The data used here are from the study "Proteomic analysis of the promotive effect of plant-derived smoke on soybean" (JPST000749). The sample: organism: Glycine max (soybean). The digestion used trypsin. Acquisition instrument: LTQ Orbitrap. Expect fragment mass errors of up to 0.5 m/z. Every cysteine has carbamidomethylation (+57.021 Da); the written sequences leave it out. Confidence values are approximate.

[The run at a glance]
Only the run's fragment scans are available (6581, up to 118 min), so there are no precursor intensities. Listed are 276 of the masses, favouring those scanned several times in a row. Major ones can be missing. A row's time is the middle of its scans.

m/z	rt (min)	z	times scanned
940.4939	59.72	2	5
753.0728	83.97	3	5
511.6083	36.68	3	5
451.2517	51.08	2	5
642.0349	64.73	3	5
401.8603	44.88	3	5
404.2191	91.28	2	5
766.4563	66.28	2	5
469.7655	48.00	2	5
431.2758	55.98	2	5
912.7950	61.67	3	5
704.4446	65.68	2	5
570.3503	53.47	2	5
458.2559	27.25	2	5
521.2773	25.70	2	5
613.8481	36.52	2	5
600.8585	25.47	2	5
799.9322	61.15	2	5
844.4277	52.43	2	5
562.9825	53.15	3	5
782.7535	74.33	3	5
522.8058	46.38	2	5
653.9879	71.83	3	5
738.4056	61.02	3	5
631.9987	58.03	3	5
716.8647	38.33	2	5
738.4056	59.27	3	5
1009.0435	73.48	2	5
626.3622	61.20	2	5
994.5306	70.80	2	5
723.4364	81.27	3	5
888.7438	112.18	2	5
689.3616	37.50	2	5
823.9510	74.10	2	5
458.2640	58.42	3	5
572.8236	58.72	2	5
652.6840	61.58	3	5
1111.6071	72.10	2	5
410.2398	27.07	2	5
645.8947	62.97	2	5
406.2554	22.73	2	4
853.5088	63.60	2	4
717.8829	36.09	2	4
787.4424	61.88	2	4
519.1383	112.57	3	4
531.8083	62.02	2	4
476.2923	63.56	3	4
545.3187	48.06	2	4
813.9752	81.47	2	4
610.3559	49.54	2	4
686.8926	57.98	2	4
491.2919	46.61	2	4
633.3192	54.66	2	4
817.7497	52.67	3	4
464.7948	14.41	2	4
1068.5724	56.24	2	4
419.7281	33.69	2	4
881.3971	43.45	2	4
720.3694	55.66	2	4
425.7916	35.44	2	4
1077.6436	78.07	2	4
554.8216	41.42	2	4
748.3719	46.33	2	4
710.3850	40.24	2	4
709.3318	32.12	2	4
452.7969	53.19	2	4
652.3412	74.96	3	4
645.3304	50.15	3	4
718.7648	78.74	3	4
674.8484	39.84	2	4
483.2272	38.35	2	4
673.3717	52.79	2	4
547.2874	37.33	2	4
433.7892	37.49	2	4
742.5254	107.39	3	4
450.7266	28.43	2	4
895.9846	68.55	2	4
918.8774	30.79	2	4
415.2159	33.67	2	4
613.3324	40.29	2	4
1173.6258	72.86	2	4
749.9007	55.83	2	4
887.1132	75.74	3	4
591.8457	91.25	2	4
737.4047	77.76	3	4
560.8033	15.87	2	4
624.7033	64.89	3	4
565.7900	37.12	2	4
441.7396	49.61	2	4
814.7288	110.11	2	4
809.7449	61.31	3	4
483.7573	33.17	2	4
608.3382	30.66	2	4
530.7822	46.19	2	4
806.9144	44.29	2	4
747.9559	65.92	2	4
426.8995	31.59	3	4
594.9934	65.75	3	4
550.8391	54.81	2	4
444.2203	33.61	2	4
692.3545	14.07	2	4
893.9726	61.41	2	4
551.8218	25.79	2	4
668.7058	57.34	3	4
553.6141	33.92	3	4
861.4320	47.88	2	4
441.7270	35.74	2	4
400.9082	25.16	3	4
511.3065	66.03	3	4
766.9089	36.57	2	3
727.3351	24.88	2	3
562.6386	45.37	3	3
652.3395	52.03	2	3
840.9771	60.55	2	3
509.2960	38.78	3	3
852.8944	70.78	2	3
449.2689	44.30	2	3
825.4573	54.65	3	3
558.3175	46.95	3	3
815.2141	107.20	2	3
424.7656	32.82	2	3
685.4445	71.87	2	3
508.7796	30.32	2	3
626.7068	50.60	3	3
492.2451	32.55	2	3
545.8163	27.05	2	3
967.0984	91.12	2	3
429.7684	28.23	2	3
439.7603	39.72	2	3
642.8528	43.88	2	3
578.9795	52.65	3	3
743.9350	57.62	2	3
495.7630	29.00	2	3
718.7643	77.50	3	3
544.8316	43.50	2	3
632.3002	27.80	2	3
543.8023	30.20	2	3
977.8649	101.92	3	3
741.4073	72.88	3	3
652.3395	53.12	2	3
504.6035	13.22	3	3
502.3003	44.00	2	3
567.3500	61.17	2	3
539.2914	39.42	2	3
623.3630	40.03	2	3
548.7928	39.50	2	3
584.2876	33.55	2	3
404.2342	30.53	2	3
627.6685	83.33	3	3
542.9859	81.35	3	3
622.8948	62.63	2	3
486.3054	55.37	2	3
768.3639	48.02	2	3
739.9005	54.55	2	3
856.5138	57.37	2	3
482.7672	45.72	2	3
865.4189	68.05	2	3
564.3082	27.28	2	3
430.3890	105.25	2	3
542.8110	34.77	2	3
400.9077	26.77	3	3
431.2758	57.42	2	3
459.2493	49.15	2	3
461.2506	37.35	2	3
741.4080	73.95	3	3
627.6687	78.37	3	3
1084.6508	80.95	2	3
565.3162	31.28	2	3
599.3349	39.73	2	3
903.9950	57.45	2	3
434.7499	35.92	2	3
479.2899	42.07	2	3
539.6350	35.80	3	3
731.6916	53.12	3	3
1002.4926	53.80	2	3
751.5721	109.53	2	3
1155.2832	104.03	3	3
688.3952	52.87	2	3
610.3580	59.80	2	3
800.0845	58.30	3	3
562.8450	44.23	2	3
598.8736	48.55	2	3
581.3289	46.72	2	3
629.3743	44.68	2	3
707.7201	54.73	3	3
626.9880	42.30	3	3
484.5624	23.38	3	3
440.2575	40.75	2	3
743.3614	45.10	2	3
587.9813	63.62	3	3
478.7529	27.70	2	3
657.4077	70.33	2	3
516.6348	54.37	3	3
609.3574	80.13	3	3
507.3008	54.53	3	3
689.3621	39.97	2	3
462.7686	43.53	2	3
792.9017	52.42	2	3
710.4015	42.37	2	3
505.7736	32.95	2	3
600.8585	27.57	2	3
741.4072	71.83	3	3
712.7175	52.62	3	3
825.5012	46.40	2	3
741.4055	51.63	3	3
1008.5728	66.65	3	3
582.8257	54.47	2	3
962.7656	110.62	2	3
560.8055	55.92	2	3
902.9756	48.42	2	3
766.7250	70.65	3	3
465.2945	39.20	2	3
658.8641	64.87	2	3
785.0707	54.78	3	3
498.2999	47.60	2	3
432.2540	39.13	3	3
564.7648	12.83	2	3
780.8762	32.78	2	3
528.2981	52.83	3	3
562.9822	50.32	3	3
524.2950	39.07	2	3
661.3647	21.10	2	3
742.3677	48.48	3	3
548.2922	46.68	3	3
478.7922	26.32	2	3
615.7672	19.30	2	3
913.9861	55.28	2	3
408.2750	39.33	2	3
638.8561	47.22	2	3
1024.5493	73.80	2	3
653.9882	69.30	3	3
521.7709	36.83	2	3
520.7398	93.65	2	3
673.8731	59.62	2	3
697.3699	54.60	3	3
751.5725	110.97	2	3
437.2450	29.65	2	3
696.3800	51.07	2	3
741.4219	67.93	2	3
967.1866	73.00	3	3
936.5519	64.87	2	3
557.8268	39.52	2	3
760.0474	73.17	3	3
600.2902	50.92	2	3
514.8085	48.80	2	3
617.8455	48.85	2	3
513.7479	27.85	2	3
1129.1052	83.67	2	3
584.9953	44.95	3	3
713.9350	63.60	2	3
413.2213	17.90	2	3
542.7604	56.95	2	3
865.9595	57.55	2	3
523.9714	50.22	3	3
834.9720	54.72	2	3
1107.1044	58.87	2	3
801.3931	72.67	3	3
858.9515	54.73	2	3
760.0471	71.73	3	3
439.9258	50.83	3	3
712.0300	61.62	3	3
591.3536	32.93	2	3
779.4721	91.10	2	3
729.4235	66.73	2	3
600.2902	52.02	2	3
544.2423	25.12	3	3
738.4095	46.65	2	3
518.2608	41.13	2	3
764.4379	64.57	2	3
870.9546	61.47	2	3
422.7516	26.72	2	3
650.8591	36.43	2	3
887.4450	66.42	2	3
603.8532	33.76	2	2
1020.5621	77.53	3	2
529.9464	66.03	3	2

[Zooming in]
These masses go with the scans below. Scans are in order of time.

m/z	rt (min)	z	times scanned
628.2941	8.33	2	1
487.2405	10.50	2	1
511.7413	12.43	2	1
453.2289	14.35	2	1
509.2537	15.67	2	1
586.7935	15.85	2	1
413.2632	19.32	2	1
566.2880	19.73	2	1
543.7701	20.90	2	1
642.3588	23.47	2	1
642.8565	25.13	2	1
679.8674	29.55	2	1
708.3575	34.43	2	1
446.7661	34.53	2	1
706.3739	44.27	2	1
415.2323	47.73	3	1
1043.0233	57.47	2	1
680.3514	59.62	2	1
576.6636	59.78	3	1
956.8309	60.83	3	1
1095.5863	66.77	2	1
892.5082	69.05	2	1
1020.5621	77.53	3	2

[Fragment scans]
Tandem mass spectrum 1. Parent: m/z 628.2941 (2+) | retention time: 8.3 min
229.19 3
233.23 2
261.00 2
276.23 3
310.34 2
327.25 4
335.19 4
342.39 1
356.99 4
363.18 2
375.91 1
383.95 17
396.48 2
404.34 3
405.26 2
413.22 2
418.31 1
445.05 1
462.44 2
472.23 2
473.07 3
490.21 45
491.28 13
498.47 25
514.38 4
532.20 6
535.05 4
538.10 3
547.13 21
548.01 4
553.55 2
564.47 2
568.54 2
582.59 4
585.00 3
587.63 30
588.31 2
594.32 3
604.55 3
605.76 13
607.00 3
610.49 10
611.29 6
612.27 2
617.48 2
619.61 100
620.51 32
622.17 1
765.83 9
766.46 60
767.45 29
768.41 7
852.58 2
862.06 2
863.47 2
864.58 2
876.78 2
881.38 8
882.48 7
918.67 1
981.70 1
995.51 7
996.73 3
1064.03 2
Possible sequences:
  YPNDPHQQTR (confidence 0.99)
Assignments: precursor-18^2 = 619.61 | y6 = 766.46 | b4 = 490.21 | y6 iso1 = 767.45 | y8^2 = 498.47 | y9^2 = 547.13 | y6^2 = 383.95 | b4 iso1 = 491.28 | y7 = 881.38 | y8 = 995.51 | y4 = 532.20 | y5^2 = 335.19 | y4-18 = 514.38 | y2 = 276.23 | b4-17 = 473.07 | y3 = 404.34 | b4-18 = 472.23

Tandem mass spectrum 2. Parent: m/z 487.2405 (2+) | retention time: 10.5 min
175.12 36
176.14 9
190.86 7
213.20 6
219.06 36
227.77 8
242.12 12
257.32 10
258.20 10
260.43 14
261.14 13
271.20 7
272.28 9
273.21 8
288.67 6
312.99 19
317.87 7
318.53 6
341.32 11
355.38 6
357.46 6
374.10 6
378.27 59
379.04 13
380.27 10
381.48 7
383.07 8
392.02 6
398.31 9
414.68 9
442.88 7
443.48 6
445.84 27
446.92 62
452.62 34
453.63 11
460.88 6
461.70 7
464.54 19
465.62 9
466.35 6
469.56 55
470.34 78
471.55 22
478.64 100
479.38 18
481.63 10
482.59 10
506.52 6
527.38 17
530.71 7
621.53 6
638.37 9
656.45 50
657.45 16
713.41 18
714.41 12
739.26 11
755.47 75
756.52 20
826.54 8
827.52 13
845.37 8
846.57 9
Possible sequences:
  FAVEEHNK (confidence 0.99)
Assignments: precursor-18^2 = 478.64 | y6 = 755.47 | y6^2 = 378.27 | y5 = 656.45 | b2 = 219.06 | y6 iso1 = 756.52 | b6 = 713.41 | y4 = 527.38 | y5 iso1 = 657.45 | y2 = 261.14 | b7 = 827.52 | y3 = 398.31 | y5-18 = 638.37 | y7 = 826.54

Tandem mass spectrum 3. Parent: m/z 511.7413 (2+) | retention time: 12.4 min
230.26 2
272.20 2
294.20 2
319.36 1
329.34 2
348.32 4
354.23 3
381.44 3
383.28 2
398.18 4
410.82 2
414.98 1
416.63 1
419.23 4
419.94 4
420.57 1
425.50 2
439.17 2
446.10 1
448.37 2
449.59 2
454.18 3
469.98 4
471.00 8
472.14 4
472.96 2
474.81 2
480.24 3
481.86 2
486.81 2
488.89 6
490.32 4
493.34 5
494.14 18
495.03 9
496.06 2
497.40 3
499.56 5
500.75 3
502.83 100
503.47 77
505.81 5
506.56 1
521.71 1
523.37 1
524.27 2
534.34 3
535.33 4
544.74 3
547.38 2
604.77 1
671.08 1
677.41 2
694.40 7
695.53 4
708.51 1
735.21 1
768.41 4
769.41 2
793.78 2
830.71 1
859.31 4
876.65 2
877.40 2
Possible sequences:
  QTVCNCLK (confidence 0.95)
Assignments: precursor-18^2 = 502.83 | precursor-17^2 = 503.47 | b4-18 = 471.00 | b7-17 = 859.31 | y7-17 = 877.40

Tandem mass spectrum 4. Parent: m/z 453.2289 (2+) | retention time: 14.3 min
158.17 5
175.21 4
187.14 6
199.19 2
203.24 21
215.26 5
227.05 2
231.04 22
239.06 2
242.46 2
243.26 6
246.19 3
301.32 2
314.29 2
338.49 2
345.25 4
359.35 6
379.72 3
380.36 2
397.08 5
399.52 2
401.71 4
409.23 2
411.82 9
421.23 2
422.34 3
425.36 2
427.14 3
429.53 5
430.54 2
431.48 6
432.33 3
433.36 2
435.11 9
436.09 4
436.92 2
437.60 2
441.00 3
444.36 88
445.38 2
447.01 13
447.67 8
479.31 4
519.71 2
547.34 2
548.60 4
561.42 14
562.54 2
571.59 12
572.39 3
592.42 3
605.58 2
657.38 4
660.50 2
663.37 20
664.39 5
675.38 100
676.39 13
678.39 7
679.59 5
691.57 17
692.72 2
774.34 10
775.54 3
Possible sequences:
  MVNSDLAR (confidence 0.98)
Assignments: y6 = 675.38 | precursor-18^2 = 444.36 | b2 = 231.04 | a2 = 203.24 | y5 = 561.42 | y6 iso1 = 676.39 | y7 = 774.34 | y3 = 359.35 | y1-17 = 158.17 | y1 = 175.21 | b3 = 345.25 | y6-18 = 657.38 | y7 iso1 = 775.54 | y2 = 246.19 | y5 iso1 = 562.54

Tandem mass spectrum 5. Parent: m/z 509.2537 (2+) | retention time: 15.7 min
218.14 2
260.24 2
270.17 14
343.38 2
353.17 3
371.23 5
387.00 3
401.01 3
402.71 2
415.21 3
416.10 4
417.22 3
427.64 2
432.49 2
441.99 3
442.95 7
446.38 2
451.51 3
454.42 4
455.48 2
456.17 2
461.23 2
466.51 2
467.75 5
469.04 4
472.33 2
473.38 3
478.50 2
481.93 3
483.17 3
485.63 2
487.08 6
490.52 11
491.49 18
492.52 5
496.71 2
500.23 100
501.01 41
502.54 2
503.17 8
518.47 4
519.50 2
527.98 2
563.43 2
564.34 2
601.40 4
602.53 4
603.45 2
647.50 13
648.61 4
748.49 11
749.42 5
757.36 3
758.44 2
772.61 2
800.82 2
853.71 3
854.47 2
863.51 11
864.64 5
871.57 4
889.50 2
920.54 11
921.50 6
Possible sequences:
  PGDTFPNAAK (confidence 0.99)
Assignments: b3 = 270.17 | y6 = 647.50 | y9 = 920.54 | y7 = 748.49 | y8 = 863.51 | y9 iso1 = 921.50 | b4 = 371.23 | y8 iso1 = 864.64 | y7 iso1 = 749.42 | y6 iso1 = 648.61 | b9 = 871.57 | b4-18 = 353.17

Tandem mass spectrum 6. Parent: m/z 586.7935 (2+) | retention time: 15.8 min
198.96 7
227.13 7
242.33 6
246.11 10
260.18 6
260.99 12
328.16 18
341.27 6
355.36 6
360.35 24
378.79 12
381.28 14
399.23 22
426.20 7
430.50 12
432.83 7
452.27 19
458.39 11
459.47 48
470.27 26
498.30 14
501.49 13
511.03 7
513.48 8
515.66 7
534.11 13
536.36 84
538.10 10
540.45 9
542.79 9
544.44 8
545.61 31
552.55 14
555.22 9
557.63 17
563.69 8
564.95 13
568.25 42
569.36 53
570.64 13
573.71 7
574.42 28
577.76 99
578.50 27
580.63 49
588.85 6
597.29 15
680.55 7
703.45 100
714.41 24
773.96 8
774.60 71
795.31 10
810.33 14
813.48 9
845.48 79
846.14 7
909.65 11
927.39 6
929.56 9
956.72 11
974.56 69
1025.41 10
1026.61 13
Possible sequences:
  TPEAAEDVNVK (confidence 0.99)
Assignments: y6 = 703.45 | precursor-18^2 = 577.76 | y10^2 = 536.36 | y8 = 845.48 | y7 = 774.60 | y9 = 974.56 | y4 = 459.47 | y5 = 574.42 | b5 = 470.27 | b7 = 714.41 | y3 = 360.35 | b4 = 399.23 | b5-18 = 452.27 | b3 = 328.16 | b4-18 = 381.28 | b10 = 1026.61 | b8 = 813.48 | b9 = 927.39

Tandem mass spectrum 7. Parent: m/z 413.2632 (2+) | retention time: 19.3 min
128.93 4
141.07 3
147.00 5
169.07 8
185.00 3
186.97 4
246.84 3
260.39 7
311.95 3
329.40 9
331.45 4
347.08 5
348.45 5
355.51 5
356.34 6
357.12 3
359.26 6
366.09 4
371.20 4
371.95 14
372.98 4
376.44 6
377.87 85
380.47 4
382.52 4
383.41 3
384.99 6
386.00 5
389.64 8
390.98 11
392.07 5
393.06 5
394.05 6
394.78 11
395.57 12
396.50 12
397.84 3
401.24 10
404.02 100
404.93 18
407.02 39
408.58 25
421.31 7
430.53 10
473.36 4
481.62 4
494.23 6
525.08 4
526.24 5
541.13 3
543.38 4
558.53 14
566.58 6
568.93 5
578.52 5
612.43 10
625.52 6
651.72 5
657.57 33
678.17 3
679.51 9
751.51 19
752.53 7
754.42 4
Possible sequences:
  APVQAVIK (confidence 0.99)
Assignments: precursor-18^2 = 404.02 | y7^2 = 377.87 | y6 = 657.57 | y5 = 558.53 | b4 = 396.50 | y4 = 430.53 | y6^2 = 329.40 | b7 = 679.51 | y2 = 260.39 | b6 = 566.58

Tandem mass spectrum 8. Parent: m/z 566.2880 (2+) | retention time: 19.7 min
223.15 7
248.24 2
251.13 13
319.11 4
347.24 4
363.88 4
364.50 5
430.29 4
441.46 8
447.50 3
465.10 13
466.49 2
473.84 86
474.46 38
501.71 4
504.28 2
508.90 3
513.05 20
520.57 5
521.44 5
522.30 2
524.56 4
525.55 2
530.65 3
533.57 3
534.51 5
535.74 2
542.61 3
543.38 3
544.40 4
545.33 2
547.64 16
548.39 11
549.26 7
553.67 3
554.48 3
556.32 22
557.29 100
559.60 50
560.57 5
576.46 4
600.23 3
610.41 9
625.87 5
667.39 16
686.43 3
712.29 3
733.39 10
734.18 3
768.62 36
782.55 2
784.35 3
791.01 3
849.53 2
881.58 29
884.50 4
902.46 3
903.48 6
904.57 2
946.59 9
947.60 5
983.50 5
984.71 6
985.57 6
Possible sequences:
  SYITGYQATK (confidence 0.99)
Assignments: precursor-18^2 = 557.29 | y7 = 768.62 | y8 = 881.58 | y6 = 667.39 | b2 = 251.13 | y5 = 610.41 | a2 = 223.15 | b9 = 985.57 | b8 = 884.50 | y4-17 = 430.29 | y2 = 248.24 | b5-18 = 504.28

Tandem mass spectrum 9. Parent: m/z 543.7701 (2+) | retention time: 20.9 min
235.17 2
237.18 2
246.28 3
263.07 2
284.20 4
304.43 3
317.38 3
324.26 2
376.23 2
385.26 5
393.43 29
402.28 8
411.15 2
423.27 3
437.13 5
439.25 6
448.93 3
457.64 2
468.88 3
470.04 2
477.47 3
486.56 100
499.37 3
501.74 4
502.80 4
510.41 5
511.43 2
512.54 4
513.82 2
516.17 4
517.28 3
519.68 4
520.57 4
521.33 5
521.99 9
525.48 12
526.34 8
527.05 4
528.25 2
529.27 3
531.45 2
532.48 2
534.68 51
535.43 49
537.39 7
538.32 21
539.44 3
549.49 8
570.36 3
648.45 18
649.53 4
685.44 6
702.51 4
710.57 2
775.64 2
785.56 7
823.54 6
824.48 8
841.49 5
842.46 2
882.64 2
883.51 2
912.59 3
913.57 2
Possible sequences:
  DGEHVFGVAR (confidence 0.99)
Assignments: y9^2 = 486.56 | precursor-18^2 = 534.68 | y7^2 = 393.43 | b5 = 538.32 | y6 = 648.45 | y4 = 402.28 | y5 = 549.49 | y7 = 785.56 | b8-18 = 823.54 | b4 = 439.25 | b6 = 685.44 | b8 = 841.49 | y4-17 = 385.26 | y6 iso1 = 649.53 | b3-18 = 284.20 | y2 = 246.28 | b9 = 912.59 | b5 iso1 = 539.44 | b8 iso1 = 842.46

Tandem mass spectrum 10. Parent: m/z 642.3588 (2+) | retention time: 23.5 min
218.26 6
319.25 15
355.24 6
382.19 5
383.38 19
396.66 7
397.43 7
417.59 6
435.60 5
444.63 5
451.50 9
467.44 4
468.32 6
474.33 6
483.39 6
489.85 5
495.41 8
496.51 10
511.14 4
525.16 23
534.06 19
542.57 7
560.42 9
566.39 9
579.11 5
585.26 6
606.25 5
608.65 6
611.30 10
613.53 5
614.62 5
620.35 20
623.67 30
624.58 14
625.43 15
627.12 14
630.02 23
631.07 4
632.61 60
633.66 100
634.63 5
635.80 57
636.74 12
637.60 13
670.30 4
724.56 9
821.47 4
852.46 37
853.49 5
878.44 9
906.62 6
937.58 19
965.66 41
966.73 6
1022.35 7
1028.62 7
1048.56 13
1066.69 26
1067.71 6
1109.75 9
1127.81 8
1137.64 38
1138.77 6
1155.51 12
Possible sequences:
  RVFYASQITAK (confidence 0.50)
  RVFYASQLTAK (confidence 0.50)
Assignments under the best match: precursor-18^2 = 633.66 | b8 = 965.66 | b10 = 1137.64 | b7 = 852.46 | b9 = 1066.69 | b5-17 = 620.35 | a8 = 937.58 | b9^2 = 534.06 | y3 = 319.25 | b9-18 = 1048.56 | y5 = 560.42 | b4 = 566.39 | y10-18 or a10 = 1109.75 | b6 = 724.56 | y10 = 1127.81 | y9 = 1028.62 | b9 iso1 = 1067.71 | b10 iso1 = 1138.77 | y2 = 218.26 | b8 iso1 = 966.73 | b7 iso1 = 853.49

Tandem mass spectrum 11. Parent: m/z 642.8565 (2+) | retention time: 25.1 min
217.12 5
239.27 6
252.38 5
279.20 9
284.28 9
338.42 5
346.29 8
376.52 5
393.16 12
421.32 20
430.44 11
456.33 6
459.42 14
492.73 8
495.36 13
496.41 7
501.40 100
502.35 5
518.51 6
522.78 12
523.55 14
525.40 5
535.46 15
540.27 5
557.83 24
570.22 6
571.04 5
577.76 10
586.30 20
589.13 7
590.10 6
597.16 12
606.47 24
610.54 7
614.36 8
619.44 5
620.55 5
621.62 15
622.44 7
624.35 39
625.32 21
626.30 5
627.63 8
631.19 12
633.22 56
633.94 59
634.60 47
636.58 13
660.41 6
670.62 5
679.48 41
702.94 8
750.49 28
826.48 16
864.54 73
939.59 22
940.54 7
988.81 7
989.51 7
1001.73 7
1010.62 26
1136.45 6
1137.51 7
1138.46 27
Possible sequences:
  LGLHNAGYLAQK (confidence 0.99)
Assignments: y9^2 = 501.40 | y8 = 864.54 | precursor-18^2 = 633.94 | y6 = 679.48 | y7 = 750.49 | b10 = 1010.62 | b6 = 606.47 | y10^2 = 557.83 | b9 = 939.59 | y11^2 = 586.30 | b4 = 421.32 | b8 = 826.48 | b5 = 535.46 | y4 = 459.42 | b3 = 284.28 | y3 = 346.29 | y5 = 622.44 | b9 iso1 = 940.54 | y9 = 1001.73

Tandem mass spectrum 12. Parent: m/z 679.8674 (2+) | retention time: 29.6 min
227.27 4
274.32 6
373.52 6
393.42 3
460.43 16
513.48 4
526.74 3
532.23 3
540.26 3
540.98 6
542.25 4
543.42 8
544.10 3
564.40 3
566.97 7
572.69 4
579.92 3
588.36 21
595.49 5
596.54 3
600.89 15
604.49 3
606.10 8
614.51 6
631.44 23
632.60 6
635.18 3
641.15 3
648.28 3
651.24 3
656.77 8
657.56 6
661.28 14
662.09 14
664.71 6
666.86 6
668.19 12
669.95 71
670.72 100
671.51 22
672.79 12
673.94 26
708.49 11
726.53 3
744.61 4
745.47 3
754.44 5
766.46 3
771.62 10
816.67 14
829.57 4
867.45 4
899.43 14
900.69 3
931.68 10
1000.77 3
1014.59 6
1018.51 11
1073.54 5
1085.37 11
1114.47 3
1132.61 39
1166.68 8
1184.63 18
Possible sequences:
  IINSDEVQSVVR (confidence 0.99)
Assignments: precursor-18^2 = 670.72 | y10 = 1132.61 | y5 = 588.36 | b11 = 1184.63 | y4 = 460.43 | b8 = 899.43 | y7 = 816.67 | y9 = 1018.51 | y8 = 931.68 | b7 = 771.62 | b5 = 543.42 | b11-18 = 1166.68 | y10^2 = 566.97 | y2 = 274.32 | y3 = 373.52 | b7-17 = 754.44 | b2 = 227.27

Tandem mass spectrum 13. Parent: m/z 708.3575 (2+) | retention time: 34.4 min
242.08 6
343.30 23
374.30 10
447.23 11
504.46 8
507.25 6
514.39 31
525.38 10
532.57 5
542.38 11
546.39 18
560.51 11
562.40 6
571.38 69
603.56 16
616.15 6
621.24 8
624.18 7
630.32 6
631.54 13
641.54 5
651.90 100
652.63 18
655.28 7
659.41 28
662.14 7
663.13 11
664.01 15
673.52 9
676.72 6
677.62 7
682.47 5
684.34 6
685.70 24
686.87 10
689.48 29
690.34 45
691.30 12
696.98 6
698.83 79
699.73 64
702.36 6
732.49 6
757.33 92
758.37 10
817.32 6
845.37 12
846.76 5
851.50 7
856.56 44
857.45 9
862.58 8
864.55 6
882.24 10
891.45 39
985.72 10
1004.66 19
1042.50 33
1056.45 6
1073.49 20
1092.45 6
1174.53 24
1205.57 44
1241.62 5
Possible sequences:
  IPYGEVWGGNPAR (confidence 0.99)
Assignments: y12^2 = 651.90 | y7 = 757.33 | y6 = 571.38 | y8 = 856.56 | y11 = 1205.57 | y10 = 1042.50 | y5 = 514.39 | b6 = 659.41 | y3 = 343.30 | b10 = 1073.49 | y11^2 = 603.56 | b7 = 845.37 | b5 = 560.51 | b5-18 = 542.38 | y7 iso1 = 758.37 | y9 = 985.72 | b3 = 374.30 | y8 iso1 = 857.45 | b10-17 = 1056.45 | b12 = 1241.62 | b6-18 = 641.54

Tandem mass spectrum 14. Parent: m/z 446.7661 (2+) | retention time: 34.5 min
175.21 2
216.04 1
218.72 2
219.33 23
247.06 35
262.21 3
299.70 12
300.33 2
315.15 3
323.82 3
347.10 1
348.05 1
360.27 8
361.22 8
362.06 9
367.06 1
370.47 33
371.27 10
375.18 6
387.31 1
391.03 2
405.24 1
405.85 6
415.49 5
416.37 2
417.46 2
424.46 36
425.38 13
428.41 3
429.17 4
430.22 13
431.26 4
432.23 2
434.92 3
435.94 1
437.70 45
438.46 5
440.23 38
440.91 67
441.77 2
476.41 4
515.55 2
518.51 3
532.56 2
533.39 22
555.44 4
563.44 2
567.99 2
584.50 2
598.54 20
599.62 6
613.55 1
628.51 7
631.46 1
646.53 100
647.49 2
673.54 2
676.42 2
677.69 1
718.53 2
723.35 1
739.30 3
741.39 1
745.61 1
Possible sequences:
  FVLGTLSR (confidence 0.99)
Assignments: y6 = 646.53 | precursor-18^2 = 437.70 | b2 = 247.06 | a2 = 219.33 | y5 = 533.39 | b3 = 360.27 | y6-18 = 628.51 | y3 = 375.18 | y4 = 476.41 | b5 = 518.51 | y2 = 262.21 | y6^2 = 323.82 | b7 = 718.53 | y6 iso1 = 647.49

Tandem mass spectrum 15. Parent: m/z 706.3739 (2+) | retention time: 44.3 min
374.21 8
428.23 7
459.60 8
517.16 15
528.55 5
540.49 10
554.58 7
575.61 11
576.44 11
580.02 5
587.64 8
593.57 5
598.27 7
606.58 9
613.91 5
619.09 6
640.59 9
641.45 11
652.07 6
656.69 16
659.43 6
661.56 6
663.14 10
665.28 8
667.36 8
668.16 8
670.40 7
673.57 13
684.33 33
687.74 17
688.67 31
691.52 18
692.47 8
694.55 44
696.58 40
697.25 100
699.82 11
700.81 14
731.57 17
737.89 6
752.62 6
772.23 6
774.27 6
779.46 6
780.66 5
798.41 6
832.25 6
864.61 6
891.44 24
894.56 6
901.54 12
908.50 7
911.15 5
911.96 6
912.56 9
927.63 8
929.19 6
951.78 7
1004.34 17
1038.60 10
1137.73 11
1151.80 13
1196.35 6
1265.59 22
Possible sequences:
  FLFICGSNVVQK (confidence 0.99)
Assignments: precursor-18^2 = 697.25 | y8 = 891.44 | b11 = 1265.59 | y7 = 731.57 | y10 = 1151.80 | b10 = 1137.73 | b9 = 1038.60 | y5 = 587.64 | y3 = 374.21

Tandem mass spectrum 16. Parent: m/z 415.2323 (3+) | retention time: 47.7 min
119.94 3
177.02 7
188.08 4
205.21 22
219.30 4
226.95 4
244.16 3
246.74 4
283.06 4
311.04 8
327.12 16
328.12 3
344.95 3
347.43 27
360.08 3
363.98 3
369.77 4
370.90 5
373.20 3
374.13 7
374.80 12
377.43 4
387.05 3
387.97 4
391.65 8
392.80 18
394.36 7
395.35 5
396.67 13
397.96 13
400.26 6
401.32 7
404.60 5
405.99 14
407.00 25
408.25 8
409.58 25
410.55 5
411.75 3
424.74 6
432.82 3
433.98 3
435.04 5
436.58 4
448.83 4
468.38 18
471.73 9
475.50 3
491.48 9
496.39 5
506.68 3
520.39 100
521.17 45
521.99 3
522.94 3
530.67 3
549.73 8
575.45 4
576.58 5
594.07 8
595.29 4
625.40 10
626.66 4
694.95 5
Possible sequences: no reliable match

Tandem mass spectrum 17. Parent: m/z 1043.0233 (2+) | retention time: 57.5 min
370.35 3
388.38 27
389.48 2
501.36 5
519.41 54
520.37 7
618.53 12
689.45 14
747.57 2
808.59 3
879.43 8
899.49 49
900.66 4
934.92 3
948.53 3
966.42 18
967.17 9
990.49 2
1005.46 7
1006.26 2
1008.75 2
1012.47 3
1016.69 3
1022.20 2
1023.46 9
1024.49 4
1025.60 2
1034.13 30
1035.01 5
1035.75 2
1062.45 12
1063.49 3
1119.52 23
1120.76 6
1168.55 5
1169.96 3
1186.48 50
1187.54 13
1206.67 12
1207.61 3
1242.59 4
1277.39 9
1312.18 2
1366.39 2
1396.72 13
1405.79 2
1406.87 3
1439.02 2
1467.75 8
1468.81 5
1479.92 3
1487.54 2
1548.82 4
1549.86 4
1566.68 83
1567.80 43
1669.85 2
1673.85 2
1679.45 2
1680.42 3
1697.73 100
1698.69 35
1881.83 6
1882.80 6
Possible sequences:
  AFLEFAEASGYPIAVMPSGK (confidence 0.99)
Assignments: b16 = 1697.73 | b15 = 1566.68 | y5 = 519.41 | b11 = 1186.48 | y9 = 899.49 | b15 iso1 = 1567.80 | b16 iso1 = 1698.69 | precursor-18^2 = 1034.13 | y4 = 388.38 | y11 = 1119.52 | b9 = 966.42 | y7 = 689.45 | b11 iso1 = 1187.54 | b13 = 1396.72 | y12 = 1206.67 | y10 = 1062.45 | y6 = 618.53 | b10 = 1023.46 | y13 = 1277.39 | b8 = 879.43 | b14 = 1467.75 | b10-18 = 1005.46 | y5 iso1 = 520.37 | b18 iso1 = 1882.80 | b18 = 1881.83 | b11-18 = 1168.55 | y5-18 = 501.36 | b14 iso1 = 1468.81 | y9 iso1 = 900.66 | b10 iso1 = 1024.49 | b15-18 = 1548.82 | y4-18 = 370.35 | b9-18 = 948.53 | y14 = 1406.87 | y10 iso1 = 1063.49 | b7 = 808.59 | y12 iso1 = 1207.61 | b10-18 iso1 = 1006.26 | y4 iso1 = 389.48

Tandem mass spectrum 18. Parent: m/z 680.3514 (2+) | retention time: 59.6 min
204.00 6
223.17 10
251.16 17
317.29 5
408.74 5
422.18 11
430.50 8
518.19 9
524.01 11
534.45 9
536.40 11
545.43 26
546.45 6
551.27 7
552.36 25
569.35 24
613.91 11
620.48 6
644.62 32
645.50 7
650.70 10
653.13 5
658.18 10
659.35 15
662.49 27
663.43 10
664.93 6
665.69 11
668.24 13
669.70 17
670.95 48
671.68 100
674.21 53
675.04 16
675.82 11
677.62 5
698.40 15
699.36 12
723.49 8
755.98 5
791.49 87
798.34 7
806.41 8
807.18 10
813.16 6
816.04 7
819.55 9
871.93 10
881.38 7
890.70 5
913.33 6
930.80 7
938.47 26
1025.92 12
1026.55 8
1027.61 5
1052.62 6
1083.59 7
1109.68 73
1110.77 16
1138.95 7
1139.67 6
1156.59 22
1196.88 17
Possible sequences:
  YSGNFFVDLLGK (confidence 0.99)
Assignments: precursor-18^2 = 671.68 | y7 = 791.49 | y10 = 1109.68 | y6 = 644.62 | y5 = 545.43 | y8 = 938.47 | b5-17 = 552.36 | b5 = 569.35 | b10 = 1156.59 | b2 = 251.16 | y10 iso1 = 1110.77 | b6-18 = 698.40 | b4 = 422.18 | a2 = 223.17 | b9-17 = 1026.55 | y4 = 430.50 | b7-17 = 798.34 | b5-18 = 551.27 | y6 iso1 = 645.50 | y9 = 1052.62 | b10-17 = 1139.67 | y5 iso1 = 546.45 | y3 = 317.29 | b9-17 iso1 = 1027.61

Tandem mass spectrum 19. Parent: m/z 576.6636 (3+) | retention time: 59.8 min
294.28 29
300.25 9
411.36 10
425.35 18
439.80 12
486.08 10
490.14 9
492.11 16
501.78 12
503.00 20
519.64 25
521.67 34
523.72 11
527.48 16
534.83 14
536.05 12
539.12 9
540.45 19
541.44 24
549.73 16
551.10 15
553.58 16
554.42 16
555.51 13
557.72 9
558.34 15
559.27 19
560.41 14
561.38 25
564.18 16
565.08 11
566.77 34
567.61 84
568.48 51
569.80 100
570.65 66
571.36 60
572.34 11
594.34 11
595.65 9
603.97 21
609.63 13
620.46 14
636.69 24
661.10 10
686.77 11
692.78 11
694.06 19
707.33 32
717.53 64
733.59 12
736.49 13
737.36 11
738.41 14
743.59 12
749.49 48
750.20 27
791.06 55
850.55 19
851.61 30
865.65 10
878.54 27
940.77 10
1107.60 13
Possible sequences:
  IGVNAIPAIEEVNIFK isolated at M+1 (confidence 0.99)
Assignments: b14^2 = 717.53 | b15^2 = 791.06 | y6 = 749.49 | y2 = 294.28 | y7 = 878.54 | b12^2 = 603.97 | a6 = 540.45 | b9^2 = 425.35 | b11^2 = 554.42 | y5 = 620.46 | b8 = 736.49 | b11 = 1107.60 | y7^2 = 439.80 | b13^2 = 661.10 | b10^2 = 490.14

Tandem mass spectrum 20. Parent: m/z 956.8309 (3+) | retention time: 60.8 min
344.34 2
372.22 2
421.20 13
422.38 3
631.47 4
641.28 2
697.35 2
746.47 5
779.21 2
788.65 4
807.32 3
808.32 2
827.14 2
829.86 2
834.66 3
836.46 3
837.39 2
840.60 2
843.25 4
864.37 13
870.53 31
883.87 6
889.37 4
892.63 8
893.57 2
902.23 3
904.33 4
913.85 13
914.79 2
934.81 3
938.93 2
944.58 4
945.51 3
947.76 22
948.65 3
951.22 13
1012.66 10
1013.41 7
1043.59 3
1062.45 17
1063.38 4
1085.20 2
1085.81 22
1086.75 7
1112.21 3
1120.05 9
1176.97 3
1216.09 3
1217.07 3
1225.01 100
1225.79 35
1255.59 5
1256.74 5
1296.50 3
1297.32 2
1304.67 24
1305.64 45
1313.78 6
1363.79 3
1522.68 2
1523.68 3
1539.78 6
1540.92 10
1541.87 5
Possible sequences:
  PYCPLDVVVVNGYHGLPVTFSPVNPK (confidence 0.99)
Assignments: y23^2 = 1225.01 | y24^3 = 870.53 | y10 = 1085.81 | y20^2 = 1062.45 | precursor-18^3 = 951.22 | y17^2 = 913.85 | b3 = 421.20 | y16^2 = 864.37 | y19^2 = 1012.66 | y21^2 = 1120.05 | b16^2 = 892.63 | y10 iso1 = 1086.75 | b12 = 1313.78 | b6 = 746.47 | y7 = 788.65 | b8 = 944.58 | b5 = 631.47 | b3 iso1 = 422.38 | b9 = 1043.59

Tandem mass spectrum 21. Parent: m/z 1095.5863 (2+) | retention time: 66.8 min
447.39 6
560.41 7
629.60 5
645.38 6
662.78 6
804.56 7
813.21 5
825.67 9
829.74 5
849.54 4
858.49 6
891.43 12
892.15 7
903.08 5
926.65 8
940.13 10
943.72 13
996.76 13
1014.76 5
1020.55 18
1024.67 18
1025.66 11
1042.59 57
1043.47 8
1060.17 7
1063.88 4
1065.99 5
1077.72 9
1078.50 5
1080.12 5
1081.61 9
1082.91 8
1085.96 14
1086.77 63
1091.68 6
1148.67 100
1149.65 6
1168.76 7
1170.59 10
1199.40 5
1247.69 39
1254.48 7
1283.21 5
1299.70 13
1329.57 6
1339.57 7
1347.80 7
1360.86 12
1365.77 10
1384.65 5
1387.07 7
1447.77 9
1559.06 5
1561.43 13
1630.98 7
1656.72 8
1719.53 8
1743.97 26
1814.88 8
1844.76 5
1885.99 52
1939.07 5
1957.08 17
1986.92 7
Possible sequences:
  VVLGFLNSLVGAESDELAAASK (confidence 0.99)
Assignments: y12 = 1148.67 | precursor-18^2 = 1086.77 | b10 = 1042.59 | b19 = 1885.99 | y13 = 1247.69 | b17 = 1743.97 | y10 = 1020.55 | b10-18 = 1024.67 | b20 = 1957.08 | b9 = 943.72 | y20^2 = 996.76 | b13 = 1299.70 | y9 = 891.43 | y14 = 1360.86 | b12 = 1170.59 | y19^2 = 940.13 | b11-18 = 1081.61 | y15 = 1447.77 | b9-17 = 926.65 | b10 iso1 = 1043.47 | b18 = 1814.88 | y6 = 560.41 | y8 = 804.56 | b16 = 1630.98 | y12 iso1 = 1149.65 | y11 = 1091.68 | y5 = 447.39 | b20-18 = 1939.07 | b6 = 629.60 | a10 = 1014.76

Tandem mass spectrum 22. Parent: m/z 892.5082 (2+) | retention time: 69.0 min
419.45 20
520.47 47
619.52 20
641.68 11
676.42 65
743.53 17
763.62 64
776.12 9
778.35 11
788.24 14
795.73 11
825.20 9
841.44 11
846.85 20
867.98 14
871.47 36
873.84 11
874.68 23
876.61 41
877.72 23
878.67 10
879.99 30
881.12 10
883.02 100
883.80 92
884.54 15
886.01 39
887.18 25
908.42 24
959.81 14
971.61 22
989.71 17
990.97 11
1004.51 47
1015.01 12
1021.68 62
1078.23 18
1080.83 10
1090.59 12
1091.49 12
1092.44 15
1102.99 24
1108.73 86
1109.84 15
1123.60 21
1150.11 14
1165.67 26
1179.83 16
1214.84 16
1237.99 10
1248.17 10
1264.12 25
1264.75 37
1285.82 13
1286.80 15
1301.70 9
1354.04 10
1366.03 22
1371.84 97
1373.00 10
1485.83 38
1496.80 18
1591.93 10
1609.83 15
Possible sequences:
  NLANPTALLLSGVTMLR (confidence 0.99)
Assignments: precursor-18^2 = 883.02 | y13 = 1371.84 | b11 = 1108.73 | y6 = 676.42 | y7 = 763.62 | b10 = 1021.68 | y4 = 520.47 | y8 = 876.61 | y14 = 1485.83 | b13 = 1264.75 | b12 = 1165.67 | b9 = 908.42 | y8 iso1 = 877.72 | b14 = 1366.03 | y9-18 = 971.61 | y3 = 419.45 | y5 = 619.52 | b15 = 1496.80 | y9 = 989.71 | y14^2 = 743.53 | b16 = 1609.83 | b11 iso1 = 1109.84 | b11-18 = 1090.59 | y13 iso1 = 1373.00 | b16-18 = 1591.93

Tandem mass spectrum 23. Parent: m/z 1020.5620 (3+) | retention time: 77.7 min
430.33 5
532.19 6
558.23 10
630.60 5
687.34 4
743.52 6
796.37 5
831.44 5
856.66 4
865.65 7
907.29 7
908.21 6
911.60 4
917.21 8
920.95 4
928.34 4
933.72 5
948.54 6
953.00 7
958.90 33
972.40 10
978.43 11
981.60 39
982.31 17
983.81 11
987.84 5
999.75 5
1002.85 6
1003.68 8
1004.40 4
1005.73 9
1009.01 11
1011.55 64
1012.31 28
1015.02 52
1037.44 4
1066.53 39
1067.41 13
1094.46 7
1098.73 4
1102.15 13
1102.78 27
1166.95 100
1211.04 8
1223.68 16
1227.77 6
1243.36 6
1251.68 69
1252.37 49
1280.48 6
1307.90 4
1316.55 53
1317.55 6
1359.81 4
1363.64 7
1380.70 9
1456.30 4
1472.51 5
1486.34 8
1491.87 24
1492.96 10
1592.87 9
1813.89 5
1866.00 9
Possible sequences:
  VSNQEGLEAAVEATAALLNNAVKPVIVGGPK (confidence 0.90)
Assignments: y24^2 = 1166.95 | y26^2 = 1251.68 | y27^2 = 1316.55 | y20^2 = 981.60 | y22^2 = 1066.53 | y29^3 = 958.90 | y25^2 = 1223.68 | y23^2 = 1102.15 | b5 = 558.23 | y28^2 or b28^2 = 1380.70 | y19^2 = 917.21 | b12 = 1227.77 | b13-18 = 1280.48 | y30^3 = 987.84 | b11 = 1098.73 | b9 = 928.34

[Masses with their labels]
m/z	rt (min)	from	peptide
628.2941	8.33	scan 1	YPNDPHQQTR
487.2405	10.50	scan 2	FAVEEHNK
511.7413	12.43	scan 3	QTVCNCLK
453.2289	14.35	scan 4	MVNSDLAR
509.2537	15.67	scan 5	PGDTFPNAAK
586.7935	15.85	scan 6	TPEAAEDVNVK
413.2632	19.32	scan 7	APVQAVIK
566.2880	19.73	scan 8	SYITGYQATK
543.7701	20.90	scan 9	DGEHVFGVAR
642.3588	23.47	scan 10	RVFYASQITAK (I or L uncertain)
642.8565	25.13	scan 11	LGLHNAGYLAQK
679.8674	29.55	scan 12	IINSDEVQSVVR
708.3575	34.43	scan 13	IPYGEVWGGNPAR
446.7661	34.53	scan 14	FVLGTLSR
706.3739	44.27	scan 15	FLFICGSNVVQK
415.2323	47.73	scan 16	unlabelled
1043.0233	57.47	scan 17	AFLEFAEASGYPIAVMPSGK
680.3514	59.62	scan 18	YSGNFFVDLLGK
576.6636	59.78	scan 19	IGVNAIPAIEEVNIFK isolated at M+1
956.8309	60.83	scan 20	PYCPLDVVVVNGYHGLPVTFSPVNPK
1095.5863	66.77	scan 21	VVLGFLNSLVGAESDELAAASK
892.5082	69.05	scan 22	NLANPTALLLSGVTMLR
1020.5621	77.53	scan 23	VSNQEGLEAAVEATAALLNNAVKPVIVGGPK